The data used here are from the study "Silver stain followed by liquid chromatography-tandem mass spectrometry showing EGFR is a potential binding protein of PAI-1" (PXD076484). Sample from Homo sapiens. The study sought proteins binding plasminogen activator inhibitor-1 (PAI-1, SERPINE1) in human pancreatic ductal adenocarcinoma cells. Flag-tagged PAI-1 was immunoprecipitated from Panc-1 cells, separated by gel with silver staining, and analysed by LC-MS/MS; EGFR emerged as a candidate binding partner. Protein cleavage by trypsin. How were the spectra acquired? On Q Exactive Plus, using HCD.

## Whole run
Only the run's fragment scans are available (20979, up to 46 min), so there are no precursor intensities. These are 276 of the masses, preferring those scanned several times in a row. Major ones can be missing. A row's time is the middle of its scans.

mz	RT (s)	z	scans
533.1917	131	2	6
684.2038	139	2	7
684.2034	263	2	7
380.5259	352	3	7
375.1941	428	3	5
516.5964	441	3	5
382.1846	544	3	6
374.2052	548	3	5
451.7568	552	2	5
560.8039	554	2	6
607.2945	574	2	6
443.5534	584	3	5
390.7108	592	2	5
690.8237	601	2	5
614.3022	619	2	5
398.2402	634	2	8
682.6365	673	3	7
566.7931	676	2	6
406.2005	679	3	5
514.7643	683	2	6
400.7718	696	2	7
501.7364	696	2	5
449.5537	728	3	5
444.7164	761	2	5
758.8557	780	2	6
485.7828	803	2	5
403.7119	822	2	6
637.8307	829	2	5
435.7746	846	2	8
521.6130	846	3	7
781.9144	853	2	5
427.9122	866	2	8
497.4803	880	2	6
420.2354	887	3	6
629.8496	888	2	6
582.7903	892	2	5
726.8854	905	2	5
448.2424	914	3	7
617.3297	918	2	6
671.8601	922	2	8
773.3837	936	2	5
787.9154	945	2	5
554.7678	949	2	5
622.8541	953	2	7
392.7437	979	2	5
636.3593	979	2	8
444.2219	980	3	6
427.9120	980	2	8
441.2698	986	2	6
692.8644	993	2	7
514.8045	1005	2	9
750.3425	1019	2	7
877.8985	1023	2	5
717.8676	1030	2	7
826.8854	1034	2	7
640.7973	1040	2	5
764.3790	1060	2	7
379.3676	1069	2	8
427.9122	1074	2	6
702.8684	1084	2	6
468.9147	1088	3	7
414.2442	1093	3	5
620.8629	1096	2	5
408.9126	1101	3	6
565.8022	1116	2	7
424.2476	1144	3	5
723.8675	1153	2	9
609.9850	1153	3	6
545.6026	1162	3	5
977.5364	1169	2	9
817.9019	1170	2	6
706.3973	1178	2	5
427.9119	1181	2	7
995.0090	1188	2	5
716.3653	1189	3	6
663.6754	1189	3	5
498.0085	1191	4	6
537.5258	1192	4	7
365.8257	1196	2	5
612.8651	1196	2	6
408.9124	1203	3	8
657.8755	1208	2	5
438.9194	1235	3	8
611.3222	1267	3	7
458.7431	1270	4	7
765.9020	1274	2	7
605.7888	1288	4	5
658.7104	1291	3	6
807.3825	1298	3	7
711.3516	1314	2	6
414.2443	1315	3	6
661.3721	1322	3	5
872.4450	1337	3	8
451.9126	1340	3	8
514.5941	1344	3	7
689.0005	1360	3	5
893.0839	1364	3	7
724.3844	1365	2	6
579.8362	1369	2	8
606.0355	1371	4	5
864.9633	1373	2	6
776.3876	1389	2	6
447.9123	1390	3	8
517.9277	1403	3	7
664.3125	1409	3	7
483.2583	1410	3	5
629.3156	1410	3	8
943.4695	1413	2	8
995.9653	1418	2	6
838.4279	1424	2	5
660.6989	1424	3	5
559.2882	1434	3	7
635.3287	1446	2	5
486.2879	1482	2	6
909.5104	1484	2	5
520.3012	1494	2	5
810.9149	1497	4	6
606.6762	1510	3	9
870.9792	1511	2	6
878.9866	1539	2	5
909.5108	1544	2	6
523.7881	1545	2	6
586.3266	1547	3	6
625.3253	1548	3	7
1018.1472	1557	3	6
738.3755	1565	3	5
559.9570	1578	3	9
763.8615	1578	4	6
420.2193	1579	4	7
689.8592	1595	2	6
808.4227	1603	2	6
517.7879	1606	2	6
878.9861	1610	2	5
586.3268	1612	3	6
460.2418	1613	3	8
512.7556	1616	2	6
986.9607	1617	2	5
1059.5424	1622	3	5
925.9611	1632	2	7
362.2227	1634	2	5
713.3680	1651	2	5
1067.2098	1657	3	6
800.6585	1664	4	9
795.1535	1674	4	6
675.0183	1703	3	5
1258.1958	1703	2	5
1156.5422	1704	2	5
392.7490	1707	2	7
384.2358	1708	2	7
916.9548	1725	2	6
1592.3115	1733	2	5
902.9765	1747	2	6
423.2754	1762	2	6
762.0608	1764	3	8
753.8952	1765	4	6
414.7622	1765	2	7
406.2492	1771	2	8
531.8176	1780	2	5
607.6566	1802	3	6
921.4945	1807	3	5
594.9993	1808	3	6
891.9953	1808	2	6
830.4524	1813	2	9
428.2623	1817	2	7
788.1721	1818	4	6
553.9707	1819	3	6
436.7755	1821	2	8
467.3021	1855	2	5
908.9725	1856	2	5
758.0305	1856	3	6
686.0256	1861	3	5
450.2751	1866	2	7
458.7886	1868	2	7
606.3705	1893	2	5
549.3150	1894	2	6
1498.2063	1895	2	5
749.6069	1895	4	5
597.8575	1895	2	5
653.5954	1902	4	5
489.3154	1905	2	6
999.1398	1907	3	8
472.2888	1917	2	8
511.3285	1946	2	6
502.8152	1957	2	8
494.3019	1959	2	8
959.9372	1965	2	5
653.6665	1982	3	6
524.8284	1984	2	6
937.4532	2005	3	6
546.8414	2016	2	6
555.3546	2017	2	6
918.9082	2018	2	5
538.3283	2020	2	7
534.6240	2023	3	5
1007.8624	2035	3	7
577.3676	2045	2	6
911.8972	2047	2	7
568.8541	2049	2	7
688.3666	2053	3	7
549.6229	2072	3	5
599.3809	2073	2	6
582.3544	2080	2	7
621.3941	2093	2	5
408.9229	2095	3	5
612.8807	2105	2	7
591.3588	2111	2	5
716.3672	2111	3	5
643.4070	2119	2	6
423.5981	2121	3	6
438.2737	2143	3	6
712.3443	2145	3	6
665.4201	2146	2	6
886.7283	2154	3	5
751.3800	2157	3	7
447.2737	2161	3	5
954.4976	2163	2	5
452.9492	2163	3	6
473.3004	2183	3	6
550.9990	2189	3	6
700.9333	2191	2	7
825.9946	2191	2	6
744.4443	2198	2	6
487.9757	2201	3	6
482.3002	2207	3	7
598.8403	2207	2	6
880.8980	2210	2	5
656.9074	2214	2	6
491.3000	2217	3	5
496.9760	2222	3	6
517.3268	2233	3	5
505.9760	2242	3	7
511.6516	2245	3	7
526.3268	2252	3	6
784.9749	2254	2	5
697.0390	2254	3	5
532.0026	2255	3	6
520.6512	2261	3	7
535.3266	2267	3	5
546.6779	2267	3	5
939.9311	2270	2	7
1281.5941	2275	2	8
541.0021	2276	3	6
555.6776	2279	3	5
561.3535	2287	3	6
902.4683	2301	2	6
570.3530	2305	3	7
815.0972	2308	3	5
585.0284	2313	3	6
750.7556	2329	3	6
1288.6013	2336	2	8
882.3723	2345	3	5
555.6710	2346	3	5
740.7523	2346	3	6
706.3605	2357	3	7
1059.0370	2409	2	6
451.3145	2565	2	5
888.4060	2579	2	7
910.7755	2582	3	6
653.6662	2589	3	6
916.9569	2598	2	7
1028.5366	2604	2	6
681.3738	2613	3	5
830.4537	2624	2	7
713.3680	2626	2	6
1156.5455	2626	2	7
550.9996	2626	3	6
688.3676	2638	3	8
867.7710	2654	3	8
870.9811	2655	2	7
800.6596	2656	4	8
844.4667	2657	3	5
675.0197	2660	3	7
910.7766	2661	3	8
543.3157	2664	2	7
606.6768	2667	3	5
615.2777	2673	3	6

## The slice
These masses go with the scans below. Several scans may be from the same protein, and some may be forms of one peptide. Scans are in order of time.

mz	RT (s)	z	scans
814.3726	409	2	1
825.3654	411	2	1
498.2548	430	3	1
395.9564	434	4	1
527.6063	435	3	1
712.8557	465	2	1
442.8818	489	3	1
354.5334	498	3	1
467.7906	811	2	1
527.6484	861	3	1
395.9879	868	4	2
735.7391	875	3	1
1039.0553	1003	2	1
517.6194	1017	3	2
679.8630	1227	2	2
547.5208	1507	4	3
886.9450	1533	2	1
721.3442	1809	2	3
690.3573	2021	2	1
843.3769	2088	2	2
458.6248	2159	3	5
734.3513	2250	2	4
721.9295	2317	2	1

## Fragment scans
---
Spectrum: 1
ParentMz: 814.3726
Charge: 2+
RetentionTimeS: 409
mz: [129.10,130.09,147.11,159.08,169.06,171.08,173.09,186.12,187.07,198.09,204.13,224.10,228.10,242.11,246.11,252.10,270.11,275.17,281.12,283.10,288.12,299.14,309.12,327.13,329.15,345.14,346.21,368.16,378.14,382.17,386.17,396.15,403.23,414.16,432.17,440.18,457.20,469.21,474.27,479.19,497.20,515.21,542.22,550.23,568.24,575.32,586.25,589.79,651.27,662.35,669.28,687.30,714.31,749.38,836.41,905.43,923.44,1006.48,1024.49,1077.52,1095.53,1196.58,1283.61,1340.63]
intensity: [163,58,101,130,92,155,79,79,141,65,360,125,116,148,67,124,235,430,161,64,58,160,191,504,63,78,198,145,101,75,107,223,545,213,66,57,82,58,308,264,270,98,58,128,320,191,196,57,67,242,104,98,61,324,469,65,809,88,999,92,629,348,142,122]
Fragment assignments: y1 +K (147.11), y2 +G (204.13), y3 +A (275.17), y4 +A (346.21), y5 +G (403.23), y6 +A (474.27), y7 +T (575.32), y8 +S (662.35), y9 +S (749.38), y10 +S (836.41), y11 +S (923.44), y12 +T (1024.49), y13 +A (1095.53), y14 +T (1196.58), y15 +S (1283.61), y16 +G (1340.63), b2 +EG (187.07), b3 +T (288.12), b4 +G (345.14), b5 +S (432.17), y1-H2O (129.10), y1-NH3 (130.09), y2-H2O (186.12), y11-H2O (905.43), y12-H2O (1006.48), y13-H2O (1077.52), y14-H2O²⁺ (589.79), b2-H2O (169.06), b3-H2O (270.11), b4-H2O (327.13), b5-H2O (414.16), b6-H2O (515.21), b7-H2O (586.25), b8-H2O (687.30), a2 (159.08), internal-TA (173.09), internal-TGS-H2O (228.10), internal-TGS (246.11)
Best candidate: EGTGSTATSSSSTAGAAGK
Posterior probability: 0.99

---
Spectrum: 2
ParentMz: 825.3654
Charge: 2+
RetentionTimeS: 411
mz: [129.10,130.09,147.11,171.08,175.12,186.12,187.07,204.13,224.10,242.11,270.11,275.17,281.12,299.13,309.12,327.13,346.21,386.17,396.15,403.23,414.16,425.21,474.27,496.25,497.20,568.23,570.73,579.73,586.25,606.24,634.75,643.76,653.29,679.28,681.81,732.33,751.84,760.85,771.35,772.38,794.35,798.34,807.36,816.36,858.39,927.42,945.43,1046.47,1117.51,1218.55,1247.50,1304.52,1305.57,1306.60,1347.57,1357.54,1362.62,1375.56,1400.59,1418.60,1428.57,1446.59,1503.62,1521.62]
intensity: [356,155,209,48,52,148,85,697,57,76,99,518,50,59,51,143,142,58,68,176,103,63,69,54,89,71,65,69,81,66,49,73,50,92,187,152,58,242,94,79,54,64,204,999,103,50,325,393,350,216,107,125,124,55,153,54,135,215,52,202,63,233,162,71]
Fragment assignments: no ion series assigned
Best candidate: no peptide assigned

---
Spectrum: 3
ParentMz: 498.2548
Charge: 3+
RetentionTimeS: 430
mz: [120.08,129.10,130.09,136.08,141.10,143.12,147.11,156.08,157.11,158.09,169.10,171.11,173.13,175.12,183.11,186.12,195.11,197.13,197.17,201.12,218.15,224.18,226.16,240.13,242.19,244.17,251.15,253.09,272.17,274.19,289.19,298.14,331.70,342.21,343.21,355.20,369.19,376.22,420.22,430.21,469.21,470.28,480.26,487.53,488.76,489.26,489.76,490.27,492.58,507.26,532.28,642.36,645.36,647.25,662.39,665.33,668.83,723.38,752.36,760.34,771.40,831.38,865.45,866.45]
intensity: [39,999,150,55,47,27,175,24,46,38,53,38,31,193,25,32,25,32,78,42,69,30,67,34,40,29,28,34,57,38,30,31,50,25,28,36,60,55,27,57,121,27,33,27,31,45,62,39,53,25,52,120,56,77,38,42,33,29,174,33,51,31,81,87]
Fragment assignments: y1 +R (175.12), y2 +P (272.17), y5 +PHR (662.39), y5²⁺ (331.70), y9²⁺ (532.28), y12²⁺ +ASD (668.83), b3²⁺ +RAS (158.09), b4 +D (430.21), b6 +C[Carbamidomethyl]G (647.25), b7 +L (760.34), b8 +A (831.38), y1-H2O (157.11), y5-NH3 (645.36), parent-NH3³⁺ (492.58)
Best candidate: RASDC[Carbamidomethyl]GLAPHRPR
Posterior probability: 0.99

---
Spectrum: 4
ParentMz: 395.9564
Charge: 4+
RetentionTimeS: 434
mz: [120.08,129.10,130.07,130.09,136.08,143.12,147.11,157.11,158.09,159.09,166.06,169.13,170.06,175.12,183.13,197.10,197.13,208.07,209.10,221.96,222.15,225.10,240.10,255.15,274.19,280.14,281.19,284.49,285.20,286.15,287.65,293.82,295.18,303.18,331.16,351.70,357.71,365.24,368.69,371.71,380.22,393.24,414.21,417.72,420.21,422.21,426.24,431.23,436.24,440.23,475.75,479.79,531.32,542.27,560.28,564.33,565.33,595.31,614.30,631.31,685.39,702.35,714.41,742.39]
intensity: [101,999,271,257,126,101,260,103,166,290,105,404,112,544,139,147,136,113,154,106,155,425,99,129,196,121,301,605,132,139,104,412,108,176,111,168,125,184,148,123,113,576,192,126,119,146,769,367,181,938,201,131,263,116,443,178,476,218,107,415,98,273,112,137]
Fragment assignments: y1 +R (175.12), y2 +Q (303.18), y3 +Q (431.23), y4 +E (560.28), y5 +A (631.31), y6 +A (702.35), y7²⁺ +H (420.21), b2 +RK (285.20), b6²⁺ (371.71), b7²⁺ +H (440.23), b7³⁺ (293.82), b8²⁺ +A (475.75), y1-H2O (157.11), y1-NH3 (158.09), y2-NH3 (286.15), y3-NH3 (414.21), y4-H2O (542.27), y5-NH3 (614.30), internal-AAH (280.14), immonium W (159.09)
Best candidate: RKWEAAHAAEQQR
Posterior probability: 0.99

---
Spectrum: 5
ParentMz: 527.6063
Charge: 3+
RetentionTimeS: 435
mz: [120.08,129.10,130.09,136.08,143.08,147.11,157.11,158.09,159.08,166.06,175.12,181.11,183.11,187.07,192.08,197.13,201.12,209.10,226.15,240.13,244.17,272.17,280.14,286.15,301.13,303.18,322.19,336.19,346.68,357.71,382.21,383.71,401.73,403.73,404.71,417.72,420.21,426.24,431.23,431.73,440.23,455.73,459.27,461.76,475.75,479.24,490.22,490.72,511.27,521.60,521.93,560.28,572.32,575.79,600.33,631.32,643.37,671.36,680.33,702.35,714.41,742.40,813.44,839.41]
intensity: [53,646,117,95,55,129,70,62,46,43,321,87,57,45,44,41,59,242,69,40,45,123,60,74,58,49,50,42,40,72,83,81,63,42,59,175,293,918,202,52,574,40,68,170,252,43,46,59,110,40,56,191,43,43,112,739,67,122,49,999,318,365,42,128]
The same neutral mass as scan 4, in a different charge state and at about the same time. Recurring here: that scan's b8²⁺, y1, y2, y3, y4, y5, y6 and y7²⁺.
Fragment assignments: y1 +R (175.12), y2 +Q (303.18), y3 +Q (431.23), y4 +E (560.28), y5 +A (631.32), y6 +A (702.35), y7 +H (839.41), y7²⁺ (420.21), y8²⁺ +A (455.73), b4 (600.33), b5 +A (671.36), b5²⁺ (336.19), b6 +A (742.40), b7²⁺ +H (440.23), b8²⁺ +A (475.75), b9²⁺ +A (511.27), b10²⁺ +E (575.79), y1-H2O (157.11), y1-NH3 (158.09), y2-NH3 (286.15), a6 (714.41), parent-H2O³⁺ (521.60), parent-NH3³⁺ (521.93), internal-AA (143.08), internal-AH-CO (181.11), internal-AH (209.10), internal-AAH (280.14)
Best candidate: RKWEAAHAAEQQR
Posterior probability: 0.99

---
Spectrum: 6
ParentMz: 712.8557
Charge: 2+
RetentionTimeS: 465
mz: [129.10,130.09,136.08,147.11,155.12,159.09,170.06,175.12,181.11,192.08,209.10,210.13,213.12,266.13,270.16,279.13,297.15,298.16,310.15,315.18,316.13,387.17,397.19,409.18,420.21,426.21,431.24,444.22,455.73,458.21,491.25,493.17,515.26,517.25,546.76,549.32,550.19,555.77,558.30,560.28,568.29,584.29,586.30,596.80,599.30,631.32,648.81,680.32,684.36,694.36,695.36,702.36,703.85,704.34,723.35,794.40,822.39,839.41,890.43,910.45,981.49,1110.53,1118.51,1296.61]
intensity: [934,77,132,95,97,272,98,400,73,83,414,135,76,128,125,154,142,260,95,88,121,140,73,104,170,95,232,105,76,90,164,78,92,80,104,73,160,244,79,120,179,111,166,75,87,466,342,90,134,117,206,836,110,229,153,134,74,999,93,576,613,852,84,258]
Against scan 4, this peptide measures about 156.10 Da lighter. Recurring here: that scan's y1, y3, y4, y5, y6 and y7²⁺.
Fragment assignments: y1 +R (175.12), y3 +QQ (431.24), y4 +E (560.28), y5 +A (631.32), y6 +A (702.36), y7 +H (839.41), y7²⁺ (420.21), y8 +A (910.45), y8²⁺ (455.73), y9 +A (981.49), y9²⁺ (491.25), y10 +E (1110.53), y10²⁺ (555.77), y11 +W (1296.61), y11²⁺ (648.81), b2 +KW (315.18), b3 +E (444.22), b4 +A (515.26), b5 +A (586.30), b6 +H (723.35), b7 +A (794.40), y7-NH3 (822.39), y10-H2O²⁺ (546.76), b2-NH3 (298.16), b3-H2O (426.21), b5-H2O (568.29), a5 (558.30), parent-H2O²⁺ (703.85), parent-NH3²⁺ (704.34), internal-AH-CO (181.11), internal-AH (209.10), internal-WE (316.13), internal-WEA (387.17), internal-EAAH (409.18), immonium W (159.09)
Best candidate: KWEAAHAAEQQR
Posterior probability: 0.99

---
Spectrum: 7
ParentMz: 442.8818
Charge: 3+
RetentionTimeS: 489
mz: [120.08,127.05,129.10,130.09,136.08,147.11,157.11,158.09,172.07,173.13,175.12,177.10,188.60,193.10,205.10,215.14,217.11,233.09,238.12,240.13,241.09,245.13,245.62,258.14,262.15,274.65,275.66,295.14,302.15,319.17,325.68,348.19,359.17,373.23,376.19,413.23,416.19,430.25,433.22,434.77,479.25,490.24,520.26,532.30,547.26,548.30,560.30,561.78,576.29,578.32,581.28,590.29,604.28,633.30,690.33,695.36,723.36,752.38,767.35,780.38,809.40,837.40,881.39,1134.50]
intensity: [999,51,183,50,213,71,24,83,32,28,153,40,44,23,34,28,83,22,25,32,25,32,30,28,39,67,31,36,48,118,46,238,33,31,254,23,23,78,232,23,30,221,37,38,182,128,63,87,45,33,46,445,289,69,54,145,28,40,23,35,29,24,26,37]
Fragment assignments: no ion series assigned
Best candidate: unidentified

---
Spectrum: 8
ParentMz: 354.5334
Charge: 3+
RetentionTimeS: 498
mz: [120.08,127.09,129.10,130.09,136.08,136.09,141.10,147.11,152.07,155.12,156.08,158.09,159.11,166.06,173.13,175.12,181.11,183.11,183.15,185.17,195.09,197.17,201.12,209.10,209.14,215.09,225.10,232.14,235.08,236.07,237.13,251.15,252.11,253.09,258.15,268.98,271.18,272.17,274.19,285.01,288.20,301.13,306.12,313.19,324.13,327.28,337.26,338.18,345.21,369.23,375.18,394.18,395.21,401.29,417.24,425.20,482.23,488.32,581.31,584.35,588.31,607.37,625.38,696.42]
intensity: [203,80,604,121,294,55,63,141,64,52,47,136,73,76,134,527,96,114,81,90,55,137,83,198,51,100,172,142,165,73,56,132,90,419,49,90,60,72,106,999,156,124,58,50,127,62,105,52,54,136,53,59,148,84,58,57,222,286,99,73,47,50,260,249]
Fragment assignments: y1 +R (175.12), y2 +L (288.20), y3 +L (401.29), y4 +S (488.32), y5 +H (625.38), y5²⁺ (313.19), y6 +A (696.42), y7²⁺ +H (417.24), y1-NH3 (158.09), y2-NH3 (271.18), y5-H2O (607.37), a2 (201.12), a3 (338.18), internal-DHA (324.13)
Best candidate: LDHAHSLLR
Posterior probability: 0.99

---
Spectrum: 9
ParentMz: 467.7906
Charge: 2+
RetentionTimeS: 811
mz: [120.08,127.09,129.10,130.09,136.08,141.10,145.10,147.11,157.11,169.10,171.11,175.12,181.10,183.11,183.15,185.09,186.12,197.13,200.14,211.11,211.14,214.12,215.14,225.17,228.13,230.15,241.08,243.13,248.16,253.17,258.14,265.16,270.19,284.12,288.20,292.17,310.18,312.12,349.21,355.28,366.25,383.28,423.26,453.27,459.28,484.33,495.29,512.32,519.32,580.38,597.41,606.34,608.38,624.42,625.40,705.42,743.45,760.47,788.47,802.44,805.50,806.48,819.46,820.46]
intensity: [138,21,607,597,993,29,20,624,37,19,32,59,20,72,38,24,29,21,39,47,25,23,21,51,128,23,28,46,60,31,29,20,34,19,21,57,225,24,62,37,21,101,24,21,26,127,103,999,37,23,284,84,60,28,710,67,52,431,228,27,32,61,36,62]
Fragment assignments: y1 +K (147.11), y2 +Y (310.18), y3 +L (423.26), b2 +RL (270.19), b3 +I (383.28), b4 +E (512.32), b5 +L (625.40), b6 +Y (788.47), y1-H2O (129.10), y1-NH3 (130.09), y2-H2O (292.17), b2-NH3 (253.17), b3-NH3 (366.25), b4-NH3 (495.29), b5-NH3 (608.38), a3 (355.28), a4 (484.33), a5 (597.41), a6 (760.47), parent-NH3²⁺ (459.28), internal-IE-CO (215.14), internal-IE (243.13), immonium Y (136.08)
Best candidate: RLIELYK
Posterior probability: 0.99
Looks chimeric with: INVSGLTTK (2+), giving b2 (228.13), y2 (248.16), y3 (349.21), y6 (606.34), y7 (705.42), y8 (819.46)

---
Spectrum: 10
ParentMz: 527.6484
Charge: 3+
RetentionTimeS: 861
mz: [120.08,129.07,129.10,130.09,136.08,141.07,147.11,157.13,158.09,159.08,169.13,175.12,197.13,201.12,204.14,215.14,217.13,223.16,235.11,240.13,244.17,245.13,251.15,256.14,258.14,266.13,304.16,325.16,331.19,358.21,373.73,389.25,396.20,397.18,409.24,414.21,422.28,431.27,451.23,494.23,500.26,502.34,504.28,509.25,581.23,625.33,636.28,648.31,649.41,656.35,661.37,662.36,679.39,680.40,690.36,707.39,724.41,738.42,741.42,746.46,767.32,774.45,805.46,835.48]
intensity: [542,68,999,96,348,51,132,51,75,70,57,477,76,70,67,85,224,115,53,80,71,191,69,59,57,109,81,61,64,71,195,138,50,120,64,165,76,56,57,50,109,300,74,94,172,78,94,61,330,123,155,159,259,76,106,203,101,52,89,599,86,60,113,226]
Fragment assignments: y1 +R (175.12), y3 +LT (389.25), y4 +I (502.34), y5 +F (649.41), y6 +P (746.46), y6²⁺ (373.73), b3 +QER (414.21), b4²⁺ +P (256.14), b6 +PV (707.39), b7 +K (835.48), y1-NH3 (158.09), b3-H2O (396.20), b3-NH3 (397.18), b4-NH3 (494.23), b6-NH3 (690.36), b7-H2O²⁺ (409.24), a6 (679.39), internal-PFI (358.21), internal-PPVK (422.28), immonium F (120.08)
Best candidate: QERPPVKPFILTR
Posterior probability: 0.99

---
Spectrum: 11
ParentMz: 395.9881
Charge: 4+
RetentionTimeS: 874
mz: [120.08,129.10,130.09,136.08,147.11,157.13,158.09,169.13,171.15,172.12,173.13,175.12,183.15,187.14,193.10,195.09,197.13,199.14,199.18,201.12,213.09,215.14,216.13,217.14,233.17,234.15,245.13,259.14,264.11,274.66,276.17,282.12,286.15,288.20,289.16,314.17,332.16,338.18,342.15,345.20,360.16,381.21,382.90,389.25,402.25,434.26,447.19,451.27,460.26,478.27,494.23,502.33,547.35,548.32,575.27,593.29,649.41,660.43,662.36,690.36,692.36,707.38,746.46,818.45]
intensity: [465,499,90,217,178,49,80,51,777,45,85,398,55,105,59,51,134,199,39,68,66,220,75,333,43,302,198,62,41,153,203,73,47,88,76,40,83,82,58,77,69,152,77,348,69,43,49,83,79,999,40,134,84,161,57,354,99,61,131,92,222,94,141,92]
The same neutral mass as scan 10, in a different charge state and at about the same time. The peaks in common include that scan's b6, y1, y3, y4, y5 and y6.
Fragment assignments: y1 +R (175.12), y2 +T (276.17), y3 +L (389.25), y4 +I (502.33), y5 +F (649.41), y6 +P (746.46), b6 (707.38), y1-NH3 (158.09), y2-NH3 (259.14), b4-NH3 (494.23), b6-NH3 (690.36), b7-NH3 (818.45), immonium F (120.08)
Best candidate: QERPPVKPFILTR
Posterior probability: 0.99

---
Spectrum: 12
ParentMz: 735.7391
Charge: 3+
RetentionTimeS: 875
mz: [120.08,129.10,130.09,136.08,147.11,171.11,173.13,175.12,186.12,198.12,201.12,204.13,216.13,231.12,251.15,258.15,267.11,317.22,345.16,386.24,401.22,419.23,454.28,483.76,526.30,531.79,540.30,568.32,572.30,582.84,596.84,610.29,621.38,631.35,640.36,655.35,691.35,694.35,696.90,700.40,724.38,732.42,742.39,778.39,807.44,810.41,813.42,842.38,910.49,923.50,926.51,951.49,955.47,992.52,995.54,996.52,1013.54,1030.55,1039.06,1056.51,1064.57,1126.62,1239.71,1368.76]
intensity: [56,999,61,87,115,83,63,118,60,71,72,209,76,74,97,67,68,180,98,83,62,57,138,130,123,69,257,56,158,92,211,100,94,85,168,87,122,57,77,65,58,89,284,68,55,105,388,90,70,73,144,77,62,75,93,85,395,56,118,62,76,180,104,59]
Fragment assignments: y1 +K (147.11), y2 +G (204.13), y3 +L (317.22), y4 +H (454.28), y5 +N (568.32), y6 +S (655.35), y7 +S (742.39), y8 +A (813.42), y9 +L (926.51), y10 +S (1013.54), y11 +L (1126.62), y12 +L (1239.71), y13 +E (1368.76), y17²⁺ (910.49), y19²⁺ +AV (995.54), y20²⁺ +S (1039.06), b2 +KS (216.13), b4 +AV (386.24), b6 +AD (572.30), b7 +K (700.40), b8²⁺ +H (419.23), b9²⁺ +E (483.76), b10²⁺ +L (540.30), b11²⁺ +L (596.84), b12²⁺ +S (640.36), b13²⁺ +L (696.90), b14²⁺ +A (732.42), y1-H2O (129.10), y1-NH3 (130.09), y2-H2O (186.12), y7-H2O (724.38), y10-NH3 (996.52), y20-NH3²⁺ (1030.55), b2-H2O (198.12), b10-NH3²⁺ (531.79), b12-H2O²⁺ (631.35), internal-AV (171.11), internal-LS-CO (173.13), internal-LS (201.12), internal-HL (251.15), internal-SAV (258.15), internal-HE (267.11)
Best candidate: KSAVADKHELLSLASSNHLGK
Posterior probability: 0.99

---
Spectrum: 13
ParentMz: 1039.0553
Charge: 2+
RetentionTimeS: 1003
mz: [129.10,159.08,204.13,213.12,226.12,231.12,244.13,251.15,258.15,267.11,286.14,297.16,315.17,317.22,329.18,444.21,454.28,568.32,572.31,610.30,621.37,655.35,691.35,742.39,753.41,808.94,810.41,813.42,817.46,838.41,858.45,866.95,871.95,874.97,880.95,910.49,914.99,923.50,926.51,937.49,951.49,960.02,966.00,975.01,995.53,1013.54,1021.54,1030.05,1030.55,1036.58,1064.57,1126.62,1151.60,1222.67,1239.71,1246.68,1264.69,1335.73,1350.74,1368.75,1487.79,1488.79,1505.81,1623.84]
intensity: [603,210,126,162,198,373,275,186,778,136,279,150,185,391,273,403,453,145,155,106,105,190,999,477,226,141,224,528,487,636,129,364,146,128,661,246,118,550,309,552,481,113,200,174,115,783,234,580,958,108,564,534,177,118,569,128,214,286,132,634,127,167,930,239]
Against scan 12, the neutral mass is about 128.10 Da lighter. The peaks in common include that scan's y7, y8, y9, y10, y11, y12, y13 and y17²⁺. Moved by the same mass: scan 12's b4 to 258.15 (b3 here), b6 to 444.21 (b5 here), b7 to 572.31 (b6 here).
Fragment assignments: y2 +GK (204.13), y3 +L (317.22), y4 +H (454.28), y5 +N (568.32), y6 +S (655.35), y7 +S (742.39), y8 +A (813.42), y9 +L (926.51), y10 +S (1013.54), y11 +L (1126.62), y12 +L (1239.71), y13 +E (1368.75), y14 +H (1505.81), y14²⁺ (753.41), y15²⁺ +K (817.46), y16²⁺ +D (874.97), y17²⁺ +A (910.49), y18²⁺ +V (960.02), b2 +SA (159.08), b3 +V (258.15), b4 +A (329.18), b5 +D (444.21), b6 +K (572.31), b8 +HE (838.41), b9 +L (951.49), b10 +L (1064.57), b11 +S (1151.60), b12 +L (1264.69), b13 +A (1335.73), b16 +SSN (1623.84), b17²⁺ +H (880.95), b18²⁺ +L (937.49), b19²⁺ +G (966.00), y1-H2O (129.10), y12-NH3 (1222.67), y13-H2O (1350.74), y14-H2O (1487.79), y14-NH3 (1488.79), y15-NH3²⁺ (808.94), b7-H2O (691.35), b12-H2O (1246.68), b17-H2O²⁺ (871.95), a8 (810.41), a9 (923.50), a10 (1036.58), parent-H2O²⁺ (1030.05), parent-NH3²⁺ (1030.55), internal-DK (244.13), internal-HL (251.15), internal-HE (267.11), internal-VAD (286.14), internal-ADK (315.17)
Best candidate: SAVADKHELLSLASSNHLGK
Posterior probability: 0.99

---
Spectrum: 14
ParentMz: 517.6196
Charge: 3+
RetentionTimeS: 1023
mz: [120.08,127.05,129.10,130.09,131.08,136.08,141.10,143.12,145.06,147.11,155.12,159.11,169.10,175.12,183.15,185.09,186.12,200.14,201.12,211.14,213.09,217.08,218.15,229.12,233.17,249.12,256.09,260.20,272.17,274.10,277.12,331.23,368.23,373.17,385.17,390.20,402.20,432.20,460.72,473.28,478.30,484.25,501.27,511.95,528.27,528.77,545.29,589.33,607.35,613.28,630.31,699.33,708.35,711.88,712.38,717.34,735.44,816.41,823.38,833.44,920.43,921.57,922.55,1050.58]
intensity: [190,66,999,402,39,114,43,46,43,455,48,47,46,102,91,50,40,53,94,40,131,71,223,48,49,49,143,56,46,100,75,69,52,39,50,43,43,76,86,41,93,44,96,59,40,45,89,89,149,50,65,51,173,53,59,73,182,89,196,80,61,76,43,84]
Fragment assignments: y1 +K (147.11), y2 +A (218.15), y3 +L (331.23), y4 +F (478.30), y5 +E (607.35), y6 +K (735.44), y6²⁺ (368.23), y9 +ESV (1050.58), y13²⁺ (711.88), b2 +KG (186.12), b4 +SE (402.20), b5 +V (501.27), b6 +E (630.31), b7 +S (717.34), b8 +V (816.41), y1-H2O (129.10), y1-NH3 (130.09), y2-H2O (200.14), y2-NH3 (201.12), y5-H2O (589.33), b2-NH3 (169.10), b4-NH3 (385.17), b5-NH3 (484.25), b6-NH3 (613.28), b7-H2O (699.33), b10-H2O²⁺ (528.27), b10-NH3²⁺ (528.77), a5 (473.28), parent-NH3³⁺ (511.95), internal-GS-H2O (127.05), internal-GS (145.06), internal-SE (217.08), internal-EV (229.12), internal-EF-CO (249.12), internal-GSE-H2O (256.09), internal-GSE (274.10), internal-EF (277.12), internal-GSEV (373.17), internal-EFL (390.20), immonium F (120.08), y13²⁺ M+1 (712.38)
Best candidate: KGSEVESVKEFLAK
Posterior probability: 0.99
Looks chimeric with: LPDYIC[Carbamidomethyl]PR (2+), giving y1 (175.12), b2 (211.14), y2 (272.17), y3 (432.20), y4 (545.29), y5 (708.35), y6 (823.38), y7 (920.43)

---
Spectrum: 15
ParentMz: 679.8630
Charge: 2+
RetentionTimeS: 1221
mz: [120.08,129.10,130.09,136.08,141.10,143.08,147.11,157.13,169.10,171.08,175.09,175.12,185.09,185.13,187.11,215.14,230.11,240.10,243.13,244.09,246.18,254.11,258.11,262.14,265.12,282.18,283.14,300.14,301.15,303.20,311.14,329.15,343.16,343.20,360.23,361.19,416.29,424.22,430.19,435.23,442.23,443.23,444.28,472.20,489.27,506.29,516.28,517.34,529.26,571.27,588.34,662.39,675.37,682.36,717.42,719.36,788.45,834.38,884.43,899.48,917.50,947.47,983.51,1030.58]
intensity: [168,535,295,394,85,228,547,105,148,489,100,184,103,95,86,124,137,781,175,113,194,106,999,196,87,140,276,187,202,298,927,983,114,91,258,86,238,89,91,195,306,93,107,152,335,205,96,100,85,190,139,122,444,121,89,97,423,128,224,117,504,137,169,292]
Fragment assignments: y1 +K (147.11), y4 +PSL (444.28), y7 +VSS (717.42), b2 +[Acetyl]-AA (185.09), b5 +SEA (472.20), y1-H2O (129.10), y1-NH3 (130.09), b3-H2O (254.11)
Best candidate: [Acetyl]-AASEAAVVSSPSLK
Posterior probability: 0.55
Alternatives: [Acetyl]-AASEAVAVSSPSLK [0.35]
These differ by one swap of neighbours.

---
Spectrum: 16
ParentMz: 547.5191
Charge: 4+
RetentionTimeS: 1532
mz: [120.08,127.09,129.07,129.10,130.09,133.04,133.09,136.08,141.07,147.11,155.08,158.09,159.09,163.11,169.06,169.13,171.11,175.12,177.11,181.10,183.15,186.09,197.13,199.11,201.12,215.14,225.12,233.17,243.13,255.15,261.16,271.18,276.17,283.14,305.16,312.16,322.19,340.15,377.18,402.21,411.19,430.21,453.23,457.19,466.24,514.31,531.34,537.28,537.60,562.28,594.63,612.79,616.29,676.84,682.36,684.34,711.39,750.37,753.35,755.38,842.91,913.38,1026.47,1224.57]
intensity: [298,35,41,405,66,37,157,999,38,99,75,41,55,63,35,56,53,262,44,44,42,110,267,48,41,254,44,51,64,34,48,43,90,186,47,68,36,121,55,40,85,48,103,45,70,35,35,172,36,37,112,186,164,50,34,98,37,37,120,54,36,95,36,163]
Fragment assignments: y1 +R (175.12), y3 +FM (453.23), y4 +Y (616.29), y5 +H (753.35), y5²⁺ (377.18), y6 +C[Carbamidomethyl] (913.38), y6²⁺ (457.19), y7 +I (1026.47), y9 +PT (1224.57), y9²⁺ (612.79), y10²⁺ +K (676.84), y11²⁺ +F (750.37), y13²⁺ +GQ (842.91), y13³⁺ (562.28), y14³⁺ +P (594.63), b2 +EL (243.13), y1-NH3 (158.09), b2-H2O (225.12), a2 (215.14), internal-PG-CO (127.09), internal-PG (155.08), internal-PT-CO (171.11), internal-PT-H2O (181.10), internal-GQ (186.09), internal-PT (199.11), internal-FK (276.17), internal-PGQ (283.14), internal-PGQF (430.21), immonium F (120.08), immonium C(cam) (133.04), immonium Y (136.08)
Best candidate: ELYPGQFKPTIC[Carbamidomethyl]HYFMR
Posterior probability: 0.98

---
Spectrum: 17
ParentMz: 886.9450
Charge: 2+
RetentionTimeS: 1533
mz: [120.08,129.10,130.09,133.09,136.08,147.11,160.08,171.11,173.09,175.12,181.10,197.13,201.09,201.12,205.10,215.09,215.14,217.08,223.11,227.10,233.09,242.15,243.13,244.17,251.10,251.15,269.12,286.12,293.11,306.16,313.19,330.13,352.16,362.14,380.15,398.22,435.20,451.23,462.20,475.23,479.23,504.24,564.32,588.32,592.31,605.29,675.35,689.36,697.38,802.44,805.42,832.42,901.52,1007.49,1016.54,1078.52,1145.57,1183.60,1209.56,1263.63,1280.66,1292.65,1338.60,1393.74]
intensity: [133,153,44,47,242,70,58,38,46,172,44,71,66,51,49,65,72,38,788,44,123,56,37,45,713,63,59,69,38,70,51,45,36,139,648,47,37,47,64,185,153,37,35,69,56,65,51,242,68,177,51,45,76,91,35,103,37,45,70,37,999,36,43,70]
Fragment assignments: no ion series assigned
Best candidate: no confident match
Seems to contain ions of: YSEVFEAINITNNEK (2+), giving y1 (147.11), b2 (251.10), b3 (380.15), y4 (504.24), y5 (605.29), y9 (1016.54), y10 (1145.57), y11 (1292.65)

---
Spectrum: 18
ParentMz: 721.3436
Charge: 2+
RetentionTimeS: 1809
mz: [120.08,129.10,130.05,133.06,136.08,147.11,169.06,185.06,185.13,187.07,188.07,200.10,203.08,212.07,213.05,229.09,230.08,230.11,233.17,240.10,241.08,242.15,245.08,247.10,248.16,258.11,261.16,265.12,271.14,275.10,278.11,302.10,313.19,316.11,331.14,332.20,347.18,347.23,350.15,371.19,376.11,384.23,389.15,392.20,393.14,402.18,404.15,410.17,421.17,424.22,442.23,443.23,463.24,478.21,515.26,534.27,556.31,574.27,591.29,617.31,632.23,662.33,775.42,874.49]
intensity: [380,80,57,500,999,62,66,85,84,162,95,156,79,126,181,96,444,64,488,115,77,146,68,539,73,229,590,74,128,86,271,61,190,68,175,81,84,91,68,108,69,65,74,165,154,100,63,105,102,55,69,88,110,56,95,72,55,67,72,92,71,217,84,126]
Fragment assignments: y1 +N (133.06), y2 +N (247.10), y3 +Y (410.17), b2 +LF (261.16), b3 +M (392.20), b4 +A (463.24), b5 +Q (591.29), b6 +A (662.33), b7 +L (775.42), y2-H2O (229.09), y2-NH3 (230.08), y3-NH3 (393.14), b5-NH3 (574.27), a2 (233.17), internal-AL (185.13), internal-AQ (200.10), internal-MA (203.08), internal-QE-CO (230.11), internal-QE-H2O (240.10), internal-LQ (242.15), internal-QE (258.11), internal-AQA (271.14), internal-YN (278.11), internal-QAL (313.19), internal-MAQ (331.14), internal-FMA (350.15), internal-LQE (371.19), internal-AQAL (384.23), internal-MAQA (402.18), internal-QEY (421.17), internal-ALQE (442.23), internal-FMAQ (478.21), immonium F (120.08), immonium Y (136.08)
Best candidate: LFMAQALQEYNN
Posterior probability: 0.99

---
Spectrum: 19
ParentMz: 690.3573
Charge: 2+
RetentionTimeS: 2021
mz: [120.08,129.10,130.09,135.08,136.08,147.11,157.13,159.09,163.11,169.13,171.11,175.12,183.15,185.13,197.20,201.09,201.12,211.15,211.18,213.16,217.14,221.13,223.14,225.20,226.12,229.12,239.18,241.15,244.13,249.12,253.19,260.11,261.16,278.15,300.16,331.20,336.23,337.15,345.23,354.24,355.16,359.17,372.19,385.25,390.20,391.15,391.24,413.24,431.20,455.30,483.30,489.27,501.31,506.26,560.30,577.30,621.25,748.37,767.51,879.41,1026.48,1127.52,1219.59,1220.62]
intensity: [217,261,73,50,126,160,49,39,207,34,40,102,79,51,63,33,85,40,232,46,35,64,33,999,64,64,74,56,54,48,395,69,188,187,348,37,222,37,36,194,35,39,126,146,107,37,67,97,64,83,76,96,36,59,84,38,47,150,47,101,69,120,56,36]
Fragment assignments: y1 +K (147.11), y2 +N (261.16), y3 +E (390.20), y4 +V (489.27), y5 +A (560.30), y7 +GM (748.37), y8 +M (879.41), y9 +F (1026.48), y10 +T (1127.52), b2 +[Delta:H(2)C(2)]-LL (253.19), b3 +T (354.24), b4 +F (501.31), y1-H2O (129.10), y1-NH3 (130.09), y2-NH3 (244.13), y3-H2O (372.19), b3-H2O (336.23), b4-H2O (483.30), a2 (225.20), internal-AV (171.11), internal-VE-CO (201.12), internal-TF-CO (221.13), internal-VE (229.12), internal-TF (249.12), internal-GMA (260.11), internal-AVE (300.16), internal-GMAV (359.17), internal-MGMA (391.15), internal-MAVE (431.20), immonium F (120.08)
Best candidate: [Delta:H(2)C(2)]-LLTFMGMAVENK
Posterior probability: 0.85

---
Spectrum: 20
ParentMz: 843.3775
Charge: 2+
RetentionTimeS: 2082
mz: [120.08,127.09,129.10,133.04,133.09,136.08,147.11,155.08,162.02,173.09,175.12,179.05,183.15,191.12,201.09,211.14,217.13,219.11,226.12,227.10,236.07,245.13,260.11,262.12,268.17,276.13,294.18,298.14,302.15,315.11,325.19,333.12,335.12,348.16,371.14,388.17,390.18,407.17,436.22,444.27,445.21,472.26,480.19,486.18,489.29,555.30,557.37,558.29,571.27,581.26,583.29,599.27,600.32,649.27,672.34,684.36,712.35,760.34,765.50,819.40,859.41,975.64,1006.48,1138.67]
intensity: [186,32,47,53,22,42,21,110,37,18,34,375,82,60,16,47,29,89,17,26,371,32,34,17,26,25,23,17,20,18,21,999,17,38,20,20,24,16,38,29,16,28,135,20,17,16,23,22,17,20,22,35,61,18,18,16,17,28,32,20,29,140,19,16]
Fragment assignments: y1 +C[Carbamidomethyl] (179.05), y2 +G (236.07), y3 +P (333.12), y4 +F (480.19), b2 +FA (219.11), b3 +E (348.16), b4 +P (445.21), b5 +I (558.29), b7 +GG (672.34), b8 +F (819.40), y3-H2O (315.11), a2 (191.12), internal-PG-CO (127.09), internal-PG (155.08), internal-AE-CO (173.09), internal-PI-CO (183.15), internal-AE (201.09), internal-PI (211.14), internal-FP-CO (217.13), internal-EP (227.10), internal-FP (245.13), internal-C[Carbamidomethyl]V (260.11), internal-GGF (262.12), internal-PIG (268.17), internal-FQ (276.13), internal-AEP (298.14), internal-FPG (302.15), internal-PIGG (325.19), internal-QC[Carbamidomethyl]V (388.17), internal-GGFQ (390.18), internal-PIGGF (472.26), internal-PIGGFQ (600.32), immonium F (120.08), immonium C(cam) (133.04)
Best candidate: FAEPIGGFQC[Carbamidomethyl]VFPGC[Carbamidomethyl]
Posterior probability: 0.99

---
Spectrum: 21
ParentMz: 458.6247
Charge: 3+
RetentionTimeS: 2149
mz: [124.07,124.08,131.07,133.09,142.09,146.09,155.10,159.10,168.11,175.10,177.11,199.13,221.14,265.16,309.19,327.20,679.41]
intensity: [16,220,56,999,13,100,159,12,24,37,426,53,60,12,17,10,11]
Fragment assignments: no ion series assigned
Best candidate: no reliable match

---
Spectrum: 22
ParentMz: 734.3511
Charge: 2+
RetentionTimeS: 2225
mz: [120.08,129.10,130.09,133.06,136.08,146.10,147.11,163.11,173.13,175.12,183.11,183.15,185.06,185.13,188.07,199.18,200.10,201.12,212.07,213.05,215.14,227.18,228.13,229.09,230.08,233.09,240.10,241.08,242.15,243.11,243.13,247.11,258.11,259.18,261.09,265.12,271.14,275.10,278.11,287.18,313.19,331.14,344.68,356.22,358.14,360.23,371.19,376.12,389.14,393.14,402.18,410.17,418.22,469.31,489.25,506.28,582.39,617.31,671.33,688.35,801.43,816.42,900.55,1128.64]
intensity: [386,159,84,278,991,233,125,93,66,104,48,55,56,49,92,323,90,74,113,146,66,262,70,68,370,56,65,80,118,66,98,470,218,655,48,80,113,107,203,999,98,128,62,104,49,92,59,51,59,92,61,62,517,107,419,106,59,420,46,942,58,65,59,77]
Relative to scan 18, the neutral mass is about 26.01 Da heavier. Shared peaks include scan 18's y1, y2 and y3. Moved by the same mass: scan 18's b2 to 287.18, b3 to 418.22, b4 to 489.25, b5 to 617.31, b6 to 688.35.
Fragment assignments: y1 +N (133.06), y2 +N (247.11), y3 +Y (410.17), b2 +[Delta:H(2)C(2)]-LF (287.18), b3 +M (418.22), b4 +A (489.25), b5 +Q (617.31), b6 +A (688.35), b7 +L (801.43), y2-H2O (229.09), y2-NH3 (230.08), y3-NH3 (393.14), b6-NH3 (671.33), a2 (259.18), internal-AL (185.13), internal-AQ (200.10), internal-QE-H2O (240.10), internal-LQ (242.15), internal-QE (258.11), internal-AQA (271.14), internal-YN (278.11), internal-QAL (313.19), internal-MAQ (331.14), internal-LQE (371.19), internal-MAQA (402.18), immonium F (120.08), immonium Y (136.08)
Best candidate: [Delta:H(2)C(2)]-LFMAQALQEYNN
Posterior probability: 0.90

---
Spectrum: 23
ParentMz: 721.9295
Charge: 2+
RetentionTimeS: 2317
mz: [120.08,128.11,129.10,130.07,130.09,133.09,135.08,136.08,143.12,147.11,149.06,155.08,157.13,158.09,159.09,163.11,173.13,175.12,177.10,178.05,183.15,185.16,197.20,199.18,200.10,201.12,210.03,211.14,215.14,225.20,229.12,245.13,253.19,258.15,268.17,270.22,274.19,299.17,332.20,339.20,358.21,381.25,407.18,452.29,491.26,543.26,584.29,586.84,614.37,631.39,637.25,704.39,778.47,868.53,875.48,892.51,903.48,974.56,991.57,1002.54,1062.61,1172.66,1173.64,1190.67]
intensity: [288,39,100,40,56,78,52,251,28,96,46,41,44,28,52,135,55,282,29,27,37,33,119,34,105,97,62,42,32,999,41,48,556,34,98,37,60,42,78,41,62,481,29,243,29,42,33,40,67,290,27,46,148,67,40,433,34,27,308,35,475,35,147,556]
Fragment assignments: y1 +R (175.12), y2 +V (274.19), y5 +PFL (631.39), y6 +F (778.47), y7 +N (892.51), y8 +V (991.57), y9 +A (1062.61), y10 +Q (1190.67), b2 +[Delta:H(2)C(2)]-IL (253.19), b3 +Q (381.25), b4 +A (452.29), y1-NH3 (158.09), y5-NH3 (614.37), y7-NH3 (875.48), y8-NH3 (974.56), y10-NH3 (1173.64), a2 (225.20), internal-QA (200.10), internal-FP (245.13), internal-QAV (299.17), internal-PFL (358.21), immonium F (120.08)
Best candidate: [Delta:H(2)C(2)]-ILQAVNFPFLVR
Posterior probability: 0.80

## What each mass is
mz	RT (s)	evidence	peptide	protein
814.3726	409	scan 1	EGTGSTATSSSSTAGAAGK	EIF3H
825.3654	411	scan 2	unassigned	-
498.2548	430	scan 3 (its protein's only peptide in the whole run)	RASDC[Carbamidomethyl]GLAPHRPR	SH2D5 (rests on one peptide)
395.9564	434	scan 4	RKWEAAHAAEQQR	a variant or close relative of HLA-A
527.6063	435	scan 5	RKWEAAHAAEQQR	a variant or close relative of HLA-A
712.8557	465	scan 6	KWEAAHAAEQQR	a variant or close relative of HLA-A
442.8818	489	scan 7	unassigned	-
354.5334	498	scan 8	LDHAHSLLR	PDCD2L
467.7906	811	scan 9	RLIELYK	TALDO1
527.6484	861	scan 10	QERPPVKPFILTR	IGBP1
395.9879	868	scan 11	QERPPVKPFILTR	IGBP1
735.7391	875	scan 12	KSAVADKHELLSLASSNHLGK	EIF3H
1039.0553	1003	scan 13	SAVADKHELLSLASSNHLGK	EIF3H
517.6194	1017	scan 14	KGSEVESVKEFLAK	PRKACB
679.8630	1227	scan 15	[Acetyl]-AASEAAVVSSPSLK (uncertain)	TRUB1, if the peptide is right
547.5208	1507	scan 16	ELYPGQFKPTIC[Carbamidomethyl]HYFMR	SIRT2
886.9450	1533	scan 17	unassigned	-
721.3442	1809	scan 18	LFMAQALQEYNN	EIF3H
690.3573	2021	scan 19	[Delta:H(2)C(2)]-LLTFMGMAVENK	EIF3M
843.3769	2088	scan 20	FAEPIGGFQC[Carbamidomethyl]VFPGC[Carbamidomethyl]	PPME1
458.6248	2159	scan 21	probably an ethoxylated polymer, one of a series with steps of C2H4O	-
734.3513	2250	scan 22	[Delta:H(2)C(2)]-LFMAQALQEYNN	EIF3H
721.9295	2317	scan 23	[Delta:H(2)C(2)]-ILQAVNFPFLVR (uncertain)	PRKACB, if the peptide is right

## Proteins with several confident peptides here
- Scans 1, 12, 13, 18 and 22: 4 peptides of Eukaryotic translation initiation factor 3 subunit H (EIF3H, O15372). These scans cover residues 6-24, 221-241 and 341-352 of its 352 residues.
- Scans 4, 5 and 6: 2 peptides of HLA class I histocompatibility antigen, A alpha chain (HLA-A, P04439) or of its close relatives.